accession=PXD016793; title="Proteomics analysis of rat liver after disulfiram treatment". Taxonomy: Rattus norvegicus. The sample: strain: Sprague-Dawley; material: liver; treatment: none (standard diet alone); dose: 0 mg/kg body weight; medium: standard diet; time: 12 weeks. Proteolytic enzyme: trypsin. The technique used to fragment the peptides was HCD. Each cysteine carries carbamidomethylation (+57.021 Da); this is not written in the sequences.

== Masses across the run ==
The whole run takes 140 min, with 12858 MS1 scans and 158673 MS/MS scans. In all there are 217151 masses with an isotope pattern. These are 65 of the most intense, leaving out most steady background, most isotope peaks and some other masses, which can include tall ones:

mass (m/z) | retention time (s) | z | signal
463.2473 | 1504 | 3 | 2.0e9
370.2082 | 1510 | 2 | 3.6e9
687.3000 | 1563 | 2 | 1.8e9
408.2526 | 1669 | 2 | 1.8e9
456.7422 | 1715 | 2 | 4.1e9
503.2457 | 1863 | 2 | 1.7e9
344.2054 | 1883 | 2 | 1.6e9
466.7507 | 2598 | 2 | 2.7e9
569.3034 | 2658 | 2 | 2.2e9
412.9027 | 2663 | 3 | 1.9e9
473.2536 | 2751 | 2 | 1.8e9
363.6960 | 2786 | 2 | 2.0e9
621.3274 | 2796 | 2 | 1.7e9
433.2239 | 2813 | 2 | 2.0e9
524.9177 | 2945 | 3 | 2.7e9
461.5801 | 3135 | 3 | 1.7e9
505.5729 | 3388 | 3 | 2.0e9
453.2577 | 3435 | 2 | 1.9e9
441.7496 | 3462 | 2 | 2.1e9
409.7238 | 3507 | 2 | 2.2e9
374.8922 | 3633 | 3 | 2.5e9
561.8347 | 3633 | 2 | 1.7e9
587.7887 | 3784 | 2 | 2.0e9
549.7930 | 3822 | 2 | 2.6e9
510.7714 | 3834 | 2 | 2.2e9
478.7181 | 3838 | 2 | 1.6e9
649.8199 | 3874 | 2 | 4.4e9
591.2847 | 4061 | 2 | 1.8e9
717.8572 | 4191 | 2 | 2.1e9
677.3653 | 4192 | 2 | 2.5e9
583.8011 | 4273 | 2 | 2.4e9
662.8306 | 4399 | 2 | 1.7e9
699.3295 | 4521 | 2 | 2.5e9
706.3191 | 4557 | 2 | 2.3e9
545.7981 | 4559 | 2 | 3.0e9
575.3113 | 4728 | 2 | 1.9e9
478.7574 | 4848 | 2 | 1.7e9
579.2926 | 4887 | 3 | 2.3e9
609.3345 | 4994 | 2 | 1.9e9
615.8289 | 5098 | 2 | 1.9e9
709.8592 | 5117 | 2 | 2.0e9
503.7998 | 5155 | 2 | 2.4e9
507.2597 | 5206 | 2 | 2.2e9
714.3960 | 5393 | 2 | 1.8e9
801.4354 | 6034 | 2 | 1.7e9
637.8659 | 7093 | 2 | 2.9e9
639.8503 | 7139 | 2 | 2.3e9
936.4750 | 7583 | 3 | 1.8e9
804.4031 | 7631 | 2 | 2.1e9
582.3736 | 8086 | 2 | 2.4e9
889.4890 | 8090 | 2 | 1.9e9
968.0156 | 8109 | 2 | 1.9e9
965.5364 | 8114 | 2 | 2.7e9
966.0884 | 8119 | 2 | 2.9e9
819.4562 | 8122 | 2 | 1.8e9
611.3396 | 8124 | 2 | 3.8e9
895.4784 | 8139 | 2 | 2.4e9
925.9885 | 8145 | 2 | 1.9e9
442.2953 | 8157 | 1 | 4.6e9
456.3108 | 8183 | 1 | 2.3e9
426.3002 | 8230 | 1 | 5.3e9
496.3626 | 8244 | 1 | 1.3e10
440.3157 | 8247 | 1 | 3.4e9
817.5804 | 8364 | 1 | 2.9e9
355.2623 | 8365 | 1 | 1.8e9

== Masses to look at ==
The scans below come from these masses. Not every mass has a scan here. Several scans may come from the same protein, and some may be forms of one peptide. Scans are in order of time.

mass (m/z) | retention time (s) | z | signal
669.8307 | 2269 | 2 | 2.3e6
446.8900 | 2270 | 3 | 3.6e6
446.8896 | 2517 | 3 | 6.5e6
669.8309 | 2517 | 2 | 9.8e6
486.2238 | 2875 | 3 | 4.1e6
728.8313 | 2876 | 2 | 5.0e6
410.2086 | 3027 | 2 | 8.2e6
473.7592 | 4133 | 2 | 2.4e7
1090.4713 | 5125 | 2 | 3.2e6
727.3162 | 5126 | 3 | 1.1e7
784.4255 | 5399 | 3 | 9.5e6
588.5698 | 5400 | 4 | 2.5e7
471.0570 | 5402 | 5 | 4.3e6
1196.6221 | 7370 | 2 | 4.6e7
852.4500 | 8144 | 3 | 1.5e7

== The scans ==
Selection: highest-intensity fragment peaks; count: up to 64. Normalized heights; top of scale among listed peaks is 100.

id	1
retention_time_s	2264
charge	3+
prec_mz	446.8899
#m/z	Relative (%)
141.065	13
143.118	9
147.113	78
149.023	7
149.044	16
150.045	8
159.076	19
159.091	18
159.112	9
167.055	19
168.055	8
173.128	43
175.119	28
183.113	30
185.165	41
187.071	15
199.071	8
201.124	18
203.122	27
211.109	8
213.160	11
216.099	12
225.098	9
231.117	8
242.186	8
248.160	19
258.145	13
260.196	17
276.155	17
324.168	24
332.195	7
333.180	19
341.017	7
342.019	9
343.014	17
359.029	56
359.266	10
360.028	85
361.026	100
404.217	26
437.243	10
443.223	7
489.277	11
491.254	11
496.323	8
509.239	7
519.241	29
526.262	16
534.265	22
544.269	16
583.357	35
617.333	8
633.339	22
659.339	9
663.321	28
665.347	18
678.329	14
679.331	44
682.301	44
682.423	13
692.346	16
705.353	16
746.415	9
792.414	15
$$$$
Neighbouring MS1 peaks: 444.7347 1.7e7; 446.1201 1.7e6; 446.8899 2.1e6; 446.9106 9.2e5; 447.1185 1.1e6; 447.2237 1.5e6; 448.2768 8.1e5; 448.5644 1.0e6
Sequence: KDAQTLYDAGEK
Confidence: secure
Protein: Annexin A3 (Anxa3, P14669)
Matched peaks: [(147.113, "y_1"), (276.155, "y_2"), (333.180, "y_3"), (404.217, "y_4"), (519.241, "y_5"), (682.301, "y_6"), (443.223, "b_4"), (544.269, "b_5"), (258.145, "y_2-H2O"), (526.262, "b_5-H2O")]

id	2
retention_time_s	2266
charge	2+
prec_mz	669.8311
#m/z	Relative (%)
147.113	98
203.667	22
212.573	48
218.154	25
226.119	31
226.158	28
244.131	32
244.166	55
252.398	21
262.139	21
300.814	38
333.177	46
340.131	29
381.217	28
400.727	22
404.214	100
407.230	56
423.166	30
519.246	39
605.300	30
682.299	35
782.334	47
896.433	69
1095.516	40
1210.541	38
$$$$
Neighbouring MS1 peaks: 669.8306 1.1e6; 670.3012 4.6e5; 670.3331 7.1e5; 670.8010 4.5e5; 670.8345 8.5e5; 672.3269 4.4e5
Same neutral mass as scan 1, at another charge and at about the same time. Shared peaks include that scan's y_1, y_3, y_4, y_5 and y_6.
Sequence: KDAQTLYDAGEK
Confidence: secure
Protein: Annexin A3 (Anxa3, P14669)
Matched peaks: [(147.113, "y_1"), (333.177, "y_3"), (404.214, "y_4"), (519.246, "y_5"), (682.299, "y_6"), (896.433, "y_8"), (1095.516, "y_10"), (1210.541, "y_11"), (244.131, "b_2"), (226.119, "b_2-H2O")]

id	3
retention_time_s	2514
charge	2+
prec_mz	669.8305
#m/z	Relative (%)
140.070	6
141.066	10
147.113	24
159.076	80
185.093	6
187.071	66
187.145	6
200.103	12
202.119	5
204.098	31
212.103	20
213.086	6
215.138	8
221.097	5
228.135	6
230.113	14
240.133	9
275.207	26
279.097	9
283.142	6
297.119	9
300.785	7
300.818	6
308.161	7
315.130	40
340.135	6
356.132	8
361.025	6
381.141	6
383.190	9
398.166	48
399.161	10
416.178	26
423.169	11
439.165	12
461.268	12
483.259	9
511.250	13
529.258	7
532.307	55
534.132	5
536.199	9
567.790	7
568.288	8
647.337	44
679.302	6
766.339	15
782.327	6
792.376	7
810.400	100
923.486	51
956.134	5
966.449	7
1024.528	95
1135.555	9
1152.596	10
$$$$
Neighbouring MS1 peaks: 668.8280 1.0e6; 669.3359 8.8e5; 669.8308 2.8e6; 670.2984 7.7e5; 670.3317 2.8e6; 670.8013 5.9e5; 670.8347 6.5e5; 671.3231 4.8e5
Sequence: DAQTLYDAGEKK
Confidence: secure
Protein: Annexin A3 (Anxa3, P14669)
Matched peaks: [(147.113, "y_1"), (275.207, "y_2"), (461.268, "y_4"), (532.307, "y_5"), (647.337, "y_6"), (810.400, "y_7"), (923.486, "y_8"), (1024.528, "y_9"), (1152.596, "y_10"), (187.071, "b_2"), (315.130, "b_3"), (416.178, "b_4"), (529.258, "b_5"), (792.376, "y_7-H2O"), (1135.555, "y_10-NH3"), (567.790, "y_10-H2O++"), (568.288, "y_10-NH3++"), (297.119, "b_3-H2O"), (398.166, "b_4-H2O"), (511.250, "b_5-H2O"), (159.076, "a_2"), (187.145, "int TL-CO"), (200.103, "int AQ"), (202.119, "int QT-CO"), (212.103, "int QT-H2O"), (215.138, "int TL"), (230.113, "int QT"), (279.097, "int YD")]

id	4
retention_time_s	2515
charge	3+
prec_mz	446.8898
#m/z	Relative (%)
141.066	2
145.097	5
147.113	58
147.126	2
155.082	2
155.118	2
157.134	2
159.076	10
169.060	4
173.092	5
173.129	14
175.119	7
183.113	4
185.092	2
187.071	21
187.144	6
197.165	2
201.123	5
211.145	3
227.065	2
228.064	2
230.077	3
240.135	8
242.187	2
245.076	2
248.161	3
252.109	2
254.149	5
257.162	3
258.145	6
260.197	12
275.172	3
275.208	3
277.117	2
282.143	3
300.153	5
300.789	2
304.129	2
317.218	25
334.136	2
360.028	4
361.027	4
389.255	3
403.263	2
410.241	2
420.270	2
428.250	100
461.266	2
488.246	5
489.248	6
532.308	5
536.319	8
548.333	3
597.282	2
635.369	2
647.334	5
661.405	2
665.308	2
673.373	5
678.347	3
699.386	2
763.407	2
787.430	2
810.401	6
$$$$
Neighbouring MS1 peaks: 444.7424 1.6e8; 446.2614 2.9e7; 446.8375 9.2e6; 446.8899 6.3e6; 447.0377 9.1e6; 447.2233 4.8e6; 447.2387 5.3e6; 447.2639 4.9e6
Same neutral mass as scan 3, at another charge and at about the same time. The peaks in common include that scan's b_2, y_1, y_2, y_4, y_5, y_6 and y_7.
Sequence: DAQTLYDAGEKK
Confidence: secure
Protein: Annexin A3 (Anxa3, P14669)
Matched peaks: [(147.113, "y_1"), (275.208, "y_2"), (461.266, "y_4"), (532.308, "y_5"), (647.334, "y_6"), (810.401, "y_7"), (187.071, "b_2"), (258.145, "y_5-NH3++"), (169.060, "b_2-H2O"), (159.076, "a_2")]

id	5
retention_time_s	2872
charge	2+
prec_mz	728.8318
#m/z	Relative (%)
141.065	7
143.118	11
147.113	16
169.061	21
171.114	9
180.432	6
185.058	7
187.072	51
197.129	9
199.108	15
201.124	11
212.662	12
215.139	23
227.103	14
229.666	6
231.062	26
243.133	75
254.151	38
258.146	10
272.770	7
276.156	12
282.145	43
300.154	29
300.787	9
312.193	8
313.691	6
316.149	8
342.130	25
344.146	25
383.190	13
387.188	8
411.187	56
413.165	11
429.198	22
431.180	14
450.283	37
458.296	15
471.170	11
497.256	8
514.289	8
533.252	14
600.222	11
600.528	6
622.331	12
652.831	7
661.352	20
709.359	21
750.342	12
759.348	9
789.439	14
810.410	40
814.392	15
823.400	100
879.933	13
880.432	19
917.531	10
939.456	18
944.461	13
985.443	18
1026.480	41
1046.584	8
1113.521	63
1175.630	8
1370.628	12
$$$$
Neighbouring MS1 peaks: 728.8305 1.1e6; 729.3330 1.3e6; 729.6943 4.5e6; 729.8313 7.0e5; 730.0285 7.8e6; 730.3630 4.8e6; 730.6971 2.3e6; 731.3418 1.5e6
Sequence: DDISSETSGDFRK
Confidence: secure
Protein: Annexin A3 (Anxa3, P14669)
Matched peaks: [(147.113, "y_1"), (450.283, "y_3"), (622.331, "y_5"), (709.359, "y_6"), (810.410, "y_7"), (939.456, "y_8"), (1026.480, "y_9"), (1113.521, "y_10"), (231.062, "b_2"), (344.146, "b_3"), (431.180, "b_4"), (413.165, "b_4-H2O"), (316.149, "a_3")]

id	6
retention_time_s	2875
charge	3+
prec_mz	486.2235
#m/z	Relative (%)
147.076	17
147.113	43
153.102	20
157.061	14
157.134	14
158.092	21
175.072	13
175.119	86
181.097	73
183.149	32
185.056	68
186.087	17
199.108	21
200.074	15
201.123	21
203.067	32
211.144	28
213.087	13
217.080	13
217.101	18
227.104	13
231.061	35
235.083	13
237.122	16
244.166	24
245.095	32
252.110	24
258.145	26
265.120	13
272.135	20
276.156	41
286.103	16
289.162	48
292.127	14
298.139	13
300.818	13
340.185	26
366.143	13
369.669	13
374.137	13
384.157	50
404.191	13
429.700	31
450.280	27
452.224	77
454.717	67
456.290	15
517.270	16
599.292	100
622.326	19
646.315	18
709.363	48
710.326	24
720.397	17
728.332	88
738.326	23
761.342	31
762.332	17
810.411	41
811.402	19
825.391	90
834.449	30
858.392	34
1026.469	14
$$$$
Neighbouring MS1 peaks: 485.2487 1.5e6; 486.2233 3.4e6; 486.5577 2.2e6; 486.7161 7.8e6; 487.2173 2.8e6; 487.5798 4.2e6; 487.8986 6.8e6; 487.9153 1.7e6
Same neutral mass as scan 5, in a different charge state and at about the same time. The peaks in common include scan 5's b_2, y_1, y_3, y_5, y_6 and y_7.
Sequence: DDISSETSGDFRK
Confidence: probable
Protein: Annexin A3 (Anxa3, P14669)
Matched peaks: [(147.113, "y_1"), (450.280, "y_3"), (622.326, "y_5"), (709.363, "y_6"), (810.411, "y_7"), (231.061, "b_2"), (203.067, "a_2")]
Apparently also in the isolation window: M[Oxidation]PEFYNR (2+), giving y_1 175.119, b_2 245.095, y_2 289.162, b_3 374.137, y_3 452.224, y_4 599.292, y_5 728.332, y_6 825.391

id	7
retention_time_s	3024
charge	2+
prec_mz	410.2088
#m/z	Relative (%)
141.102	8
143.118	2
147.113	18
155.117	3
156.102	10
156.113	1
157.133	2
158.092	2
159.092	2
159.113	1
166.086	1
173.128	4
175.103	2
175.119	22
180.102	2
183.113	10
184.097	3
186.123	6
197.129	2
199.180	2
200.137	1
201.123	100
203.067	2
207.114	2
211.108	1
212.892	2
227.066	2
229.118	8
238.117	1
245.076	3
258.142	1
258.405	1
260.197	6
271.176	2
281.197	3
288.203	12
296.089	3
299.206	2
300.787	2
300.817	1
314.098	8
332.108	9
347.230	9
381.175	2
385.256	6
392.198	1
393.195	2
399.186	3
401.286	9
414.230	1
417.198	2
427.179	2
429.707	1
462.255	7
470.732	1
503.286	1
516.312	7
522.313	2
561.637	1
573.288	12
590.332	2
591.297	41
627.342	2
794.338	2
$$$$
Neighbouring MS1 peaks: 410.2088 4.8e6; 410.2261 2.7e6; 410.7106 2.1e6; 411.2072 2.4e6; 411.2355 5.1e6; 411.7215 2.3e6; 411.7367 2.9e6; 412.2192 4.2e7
Sequence: DIEDSIK
Confidence: probable
Protein: Annexin A3 (Anxa3, P14669)
Matched peaks: [(147.113, "y_1"), (260.197, "y_2"), (347.230, "y_3"), (462.255, "y_4"), (591.297, "y_5"), (229.118, "b_2"), (573.288, "y_5-H2O"), (211.108, "b_2-H2O"), (201.123, "a_2"), (203.067, "int DS"), (227.066, "int ED-H2O"), (245.076, "int ED"), (314.098, "int EDS-H2O"), (332.108, "int EDS")]

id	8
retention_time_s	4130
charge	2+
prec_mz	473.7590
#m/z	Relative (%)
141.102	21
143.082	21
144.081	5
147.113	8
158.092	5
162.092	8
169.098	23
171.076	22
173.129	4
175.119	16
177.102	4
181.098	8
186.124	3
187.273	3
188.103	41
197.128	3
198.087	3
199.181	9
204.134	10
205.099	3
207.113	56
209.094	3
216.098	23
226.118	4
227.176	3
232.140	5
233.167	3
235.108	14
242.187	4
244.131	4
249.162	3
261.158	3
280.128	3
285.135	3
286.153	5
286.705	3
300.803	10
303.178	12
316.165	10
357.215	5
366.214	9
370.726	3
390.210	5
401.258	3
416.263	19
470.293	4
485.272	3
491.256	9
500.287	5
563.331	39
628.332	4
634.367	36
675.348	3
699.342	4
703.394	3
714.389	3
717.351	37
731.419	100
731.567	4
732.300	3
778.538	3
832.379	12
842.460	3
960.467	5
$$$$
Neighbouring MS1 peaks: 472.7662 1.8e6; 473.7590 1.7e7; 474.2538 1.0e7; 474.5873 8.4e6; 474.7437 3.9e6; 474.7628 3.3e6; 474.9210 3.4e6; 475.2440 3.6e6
Sequence: NTPAFLAGR
Confidence: secure
Protein: Annexin A3 (Anxa3, P14669)
Matched peaks: [(175.119, "y_1"), (232.140, "y_2"), (303.178, "y_3"), (416.263, "y_4"), (563.331, "y_5"), (634.367, "y_6"), (731.419, "y_7"), (366.214, "y_7++"), (216.098, "b_2"), (158.092, "y_1-NH3"), (286.153, "y_3-NH3"), (714.389, "y_7-NH3"), (198.087, "b_2-H2O"), (188.103, "a_2"), (141.102, "int PA-CO"), (169.098, "int PA"), (233.167, "int FL-CO"), (261.158, "int FL"), (316.165, "int PAF"), (500.287, "int PAFLA")]

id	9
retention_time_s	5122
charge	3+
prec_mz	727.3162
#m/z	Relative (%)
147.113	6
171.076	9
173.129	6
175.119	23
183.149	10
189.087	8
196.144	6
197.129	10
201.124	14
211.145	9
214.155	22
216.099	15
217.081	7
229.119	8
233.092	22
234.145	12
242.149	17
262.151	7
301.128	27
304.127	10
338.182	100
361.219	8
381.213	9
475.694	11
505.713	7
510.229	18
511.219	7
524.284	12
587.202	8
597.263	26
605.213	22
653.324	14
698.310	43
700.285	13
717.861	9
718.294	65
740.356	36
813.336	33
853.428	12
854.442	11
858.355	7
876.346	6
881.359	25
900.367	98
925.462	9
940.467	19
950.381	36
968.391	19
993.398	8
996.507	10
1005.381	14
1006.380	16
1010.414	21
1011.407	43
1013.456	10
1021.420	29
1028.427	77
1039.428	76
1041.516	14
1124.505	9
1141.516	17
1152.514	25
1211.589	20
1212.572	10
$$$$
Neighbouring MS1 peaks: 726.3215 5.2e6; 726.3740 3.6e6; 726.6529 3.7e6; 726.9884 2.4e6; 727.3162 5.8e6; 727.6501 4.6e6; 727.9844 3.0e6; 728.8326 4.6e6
Sequence: HYGCSLYSAIQSDTSGDYR
Confidence: secure
Protein: Annexin A3 (Anxa3, P14669)
Matched peaks: [(175.119, "y_1"), (338.182, "y_2"), (510.229, "y_4"), (597.263, "y_5"), (698.310, "y_6"), (813.336, "y_7"), (900.367, "y_8"), (1028.427, "y_9"), (1141.516, "y_10"), (301.128, "b_2"), (605.213, "b_5"), (718.294, "b_6"), (881.359, "b_7"), (968.391, "b_8"), (1039.428, "b_9"), (1152.514, "b_10"), (1010.414, "y_9-H2O"), (1011.407, "y_9-NH3"), (505.713, "y_9-H2O++"), (587.202, "b_5-H2O"), (700.285, "b_6-H2O"), (950.381, "b_8-H2O"), (475.694, "b_8-H2O++"), (1021.420, "b_9-H2O"), (171.076, "int TS-H2O"), (173.129, "int SL-CO"), (189.087, "int TS"), (201.124, "int SL"), (214.155, "int IQ-CO"), (216.099, "int QS"), (217.081, "int DT"), (242.149, "int IQ")]

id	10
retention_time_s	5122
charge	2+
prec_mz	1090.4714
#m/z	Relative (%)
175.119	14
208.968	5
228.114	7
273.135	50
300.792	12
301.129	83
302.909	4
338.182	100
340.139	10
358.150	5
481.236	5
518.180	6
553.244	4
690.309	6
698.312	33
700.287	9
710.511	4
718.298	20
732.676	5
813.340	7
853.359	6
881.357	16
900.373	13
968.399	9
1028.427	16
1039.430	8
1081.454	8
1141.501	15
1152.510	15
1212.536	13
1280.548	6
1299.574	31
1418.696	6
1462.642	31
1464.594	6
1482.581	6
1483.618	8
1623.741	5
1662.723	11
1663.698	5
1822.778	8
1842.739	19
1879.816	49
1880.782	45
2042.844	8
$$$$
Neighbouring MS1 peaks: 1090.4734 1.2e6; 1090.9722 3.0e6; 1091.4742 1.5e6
The same neutral mass as scan 9, in a different charge state and at about the same time. Recurring here: that scan's b_10, y_1, y_2, y_6, y_7, y_8, y_9 and y_10.
Sequence: HYGCSLYSAIQSDTSGDYR
Confidence: secure
Protein: Annexin A3 (Anxa3, P14669)
Matched peaks: [(175.119, "y_1"), (338.182, "y_2"), (698.312, "y_6"), (813.340, "y_7"), (900.373, "y_8"), (1028.427, "y_9"), (1141.501, "y_10"), (1212.536, "y_11"), (1299.574, "y_12"), (1462.642, "y_13"), (1822.778, "y_16"), (1879.816, "y_17"), (2042.844, "y_18"), (301.129, "b_2"), (358.150, "b_3"), (518.180, "b_4"), (718.298, "b_6"), (881.357, "b_7"), (968.399, "b_8"), (1039.430, "b_9"), (1152.510, "b_10"), (1280.548, "b_11"), (1842.739, "b_17"), (340.139, "b_3-H2O"), (700.287, "b_6-H2O"), (1464.594, "b_13-H2O"), (273.135, "a_2"), (853.359, "a_7"), (1081.454, "prec-H2O++")]

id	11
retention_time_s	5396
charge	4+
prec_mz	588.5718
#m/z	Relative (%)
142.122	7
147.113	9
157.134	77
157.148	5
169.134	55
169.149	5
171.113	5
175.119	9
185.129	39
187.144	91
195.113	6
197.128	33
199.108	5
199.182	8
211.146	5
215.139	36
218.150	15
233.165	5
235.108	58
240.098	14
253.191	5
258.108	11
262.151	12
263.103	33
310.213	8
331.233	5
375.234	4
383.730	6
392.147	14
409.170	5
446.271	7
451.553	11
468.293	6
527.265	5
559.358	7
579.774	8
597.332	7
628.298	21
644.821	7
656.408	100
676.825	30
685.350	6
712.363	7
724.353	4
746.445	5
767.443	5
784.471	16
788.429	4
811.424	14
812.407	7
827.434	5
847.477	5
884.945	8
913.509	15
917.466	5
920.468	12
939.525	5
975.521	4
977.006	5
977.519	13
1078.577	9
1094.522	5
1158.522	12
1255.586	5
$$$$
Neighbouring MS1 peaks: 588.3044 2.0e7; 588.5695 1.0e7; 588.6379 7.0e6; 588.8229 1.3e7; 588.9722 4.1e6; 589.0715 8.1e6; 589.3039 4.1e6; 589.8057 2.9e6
Sequence: ALLTLADGGRDESLKVDEHLAK
Confidence: secure
Protein: Annexin A3 (Anxa3, P14669)
Matched peaks: [(147.113, "y_1"), (218.150, "y_2"), (331.233, "y_3"), (468.293, "y_4"), (597.332, "y_5"), (712.363, "y_6"), (811.424, "y_7"), (939.525, "y_8"), (827.434, "y_15++"), (884.945, "y_16++"), (920.468, "y_17++"), (977.006, "y_18++"), (685.350, "y_19+++"), (185.129, "b_2"), (157.134, "a_2")]

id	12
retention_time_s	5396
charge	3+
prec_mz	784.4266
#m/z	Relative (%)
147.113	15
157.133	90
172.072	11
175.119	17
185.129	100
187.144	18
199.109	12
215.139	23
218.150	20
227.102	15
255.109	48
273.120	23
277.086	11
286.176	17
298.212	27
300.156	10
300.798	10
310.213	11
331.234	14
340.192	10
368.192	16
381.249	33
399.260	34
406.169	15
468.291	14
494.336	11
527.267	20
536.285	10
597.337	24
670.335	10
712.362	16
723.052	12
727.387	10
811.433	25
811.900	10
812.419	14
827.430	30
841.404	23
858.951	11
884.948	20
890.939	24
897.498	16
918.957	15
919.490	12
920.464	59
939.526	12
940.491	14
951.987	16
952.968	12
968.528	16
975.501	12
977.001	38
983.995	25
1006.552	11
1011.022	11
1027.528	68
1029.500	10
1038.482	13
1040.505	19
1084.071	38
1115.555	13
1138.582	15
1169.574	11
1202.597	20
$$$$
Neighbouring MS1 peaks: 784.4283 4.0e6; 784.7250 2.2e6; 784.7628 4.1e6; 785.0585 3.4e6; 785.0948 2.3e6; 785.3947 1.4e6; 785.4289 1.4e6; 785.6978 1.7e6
The same neutral mass as scan 11, at another charge and at about the same time. Recurring here: that scan's y_5, y_6, y_7, y_8, y_15++, y_16++, y_17++ and y_18++.
Sequence: ALLTLADGGRDESLKVDEHLAK
Confidence: secure
Protein: Annexin A3 (Anxa3, P14669)
Matched peaks: [(147.113, "y_1"), (218.150, "y_2"), (331.234, "y_3"), (468.291, "y_4"), (597.337, "y_5"), (712.362, "y_6"), (811.433, "y_7"), (939.526, "y_8"), (827.430, "y_15++"), (884.948, "y_16++"), (920.464, "y_17++"), (977.001, "y_18++"), (1027.528, "y_19++"), (1084.071, "y_20++"), (723.052, "y_20+++"), (185.129, "b_2"), (298.212, "b_3"), (399.260, "b_4"), (1011.022, "b_19++"), (381.249, "b_4-H2O"), (494.336, "b_5-H2O"), (157.133, "a_2"), (187.144, "int LT-CO"), (215.139, "int LT"), (286.176, "int TLA"), (300.156, "int LAD")]
Apparently also in the isolation window: NGTISVVLGGDHSM[Oxidation]AIGSISGHAR (3+), giving b_2 172.072, y_1 175.119, b_3 273.120, y_5 527.267, y_7 727.387, y_10 968.528, y_12 1202.597

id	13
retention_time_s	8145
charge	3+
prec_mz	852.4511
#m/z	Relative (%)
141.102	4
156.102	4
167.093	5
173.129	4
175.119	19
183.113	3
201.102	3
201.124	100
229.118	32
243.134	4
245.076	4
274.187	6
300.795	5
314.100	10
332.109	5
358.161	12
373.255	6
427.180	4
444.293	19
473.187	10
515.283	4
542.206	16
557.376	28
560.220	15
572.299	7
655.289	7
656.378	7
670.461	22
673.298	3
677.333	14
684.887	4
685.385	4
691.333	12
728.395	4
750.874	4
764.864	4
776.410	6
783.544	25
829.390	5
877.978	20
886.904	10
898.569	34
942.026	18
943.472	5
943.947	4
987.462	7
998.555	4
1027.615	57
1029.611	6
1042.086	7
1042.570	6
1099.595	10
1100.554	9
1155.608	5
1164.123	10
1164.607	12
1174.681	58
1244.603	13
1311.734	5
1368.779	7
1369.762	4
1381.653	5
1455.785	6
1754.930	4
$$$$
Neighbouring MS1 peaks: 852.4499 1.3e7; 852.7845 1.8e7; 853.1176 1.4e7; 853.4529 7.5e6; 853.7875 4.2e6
Sequence: DIEDSIKGELSGHFEDLLLAVVR
Confidence: secure
Protein: Annexin A3 (Anxa3, P14669)
Matched peaks: [(175.119, "y_1"), (274.187, "y_2"), (373.255, "y_3"), (444.293, "y_4"), (557.376, "y_5"), (670.461, "y_6"), (783.544, "y_7"), (898.569, "y_8"), (1027.615, "y_9"), (1174.681, "y_10"), (1311.734, "y_11"), (656.378, "y_11++"), (1368.779, "y_12"), (684.887, "y_12++"), (1455.785, "y_13"), (728.395, "y_13++"), (1754.930, "y_16"), (877.978, "y_16++"), (942.026, "y_17++"), (998.555, "y_18++"), (1042.086, "y_19++"), (1099.595, "y_20++"), (1164.123, "y_21++"), (776.410, "y_21+++"), (229.118, "b_2"), (358.161, "b_3"), (473.187, "b_4"), (560.220, "b_5"), (673.298, "b_6"), (987.462, "b_9"), (1100.554, "b_10"), (1244.603, "b_12"), (1381.653, "b_13"), (691.333, "b_13++"), (764.864, "b_14++"), (829.390, "b_15++"), (886.904, "b_16++"), (1155.608, "y_21-NH3++"), (542.206, "b_5-H2O"), (655.289, "b_6-H2O"), (201.124, "a_2"), (243.134, "int IE"), (245.076, "int ED"), (314.100, "int EDS-H2O"), (332.109, "int EDS"), (685.385, "y_12++ 13C")]

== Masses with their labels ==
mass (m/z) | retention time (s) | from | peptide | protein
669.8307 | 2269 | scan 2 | KDAQTLYDAGEK | Anxa3
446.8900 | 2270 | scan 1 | KDAQTLYDAGEK | Anxa3
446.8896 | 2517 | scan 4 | DAQTLYDAGEKK | Anxa3
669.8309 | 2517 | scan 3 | DAQTLYDAGEKK | Anxa3
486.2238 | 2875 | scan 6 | DDISSETSGDFRK | Anxa3
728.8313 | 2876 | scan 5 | DDISSETSGDFRK | Anxa3
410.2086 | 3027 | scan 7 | DIEDSIK | Anxa3
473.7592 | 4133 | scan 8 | NTPAFLAGR | Anxa3
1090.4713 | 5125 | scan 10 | HYGCSLYSAIQSDTSGDYR | Anxa3
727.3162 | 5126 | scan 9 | HYGCSLYSAIQSDTSGDYR | Anxa3
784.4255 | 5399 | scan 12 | ALLTLADGGRDESLKVDEHLAK | Anxa3
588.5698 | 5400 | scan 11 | ALLTLADGGRDESLKVDEHLAK | Anxa3
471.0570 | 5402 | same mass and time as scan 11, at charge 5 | ALLTLADGGRDESLKVDEHLAK | Anxa3
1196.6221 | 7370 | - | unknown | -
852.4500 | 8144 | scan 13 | DIEDSIKGELSGHFEDLLLAVVR | Anxa3

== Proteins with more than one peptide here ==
- Scans 1, 2, 3, 4, 5, 6, 7, 8, 9, 10, 11, 12 and 13: 8 peptides of Annexin A3 (Anxa3, P14669). These scans cover residues 143-190, 224-246, 250-258 and 295-313 of its 324 residues.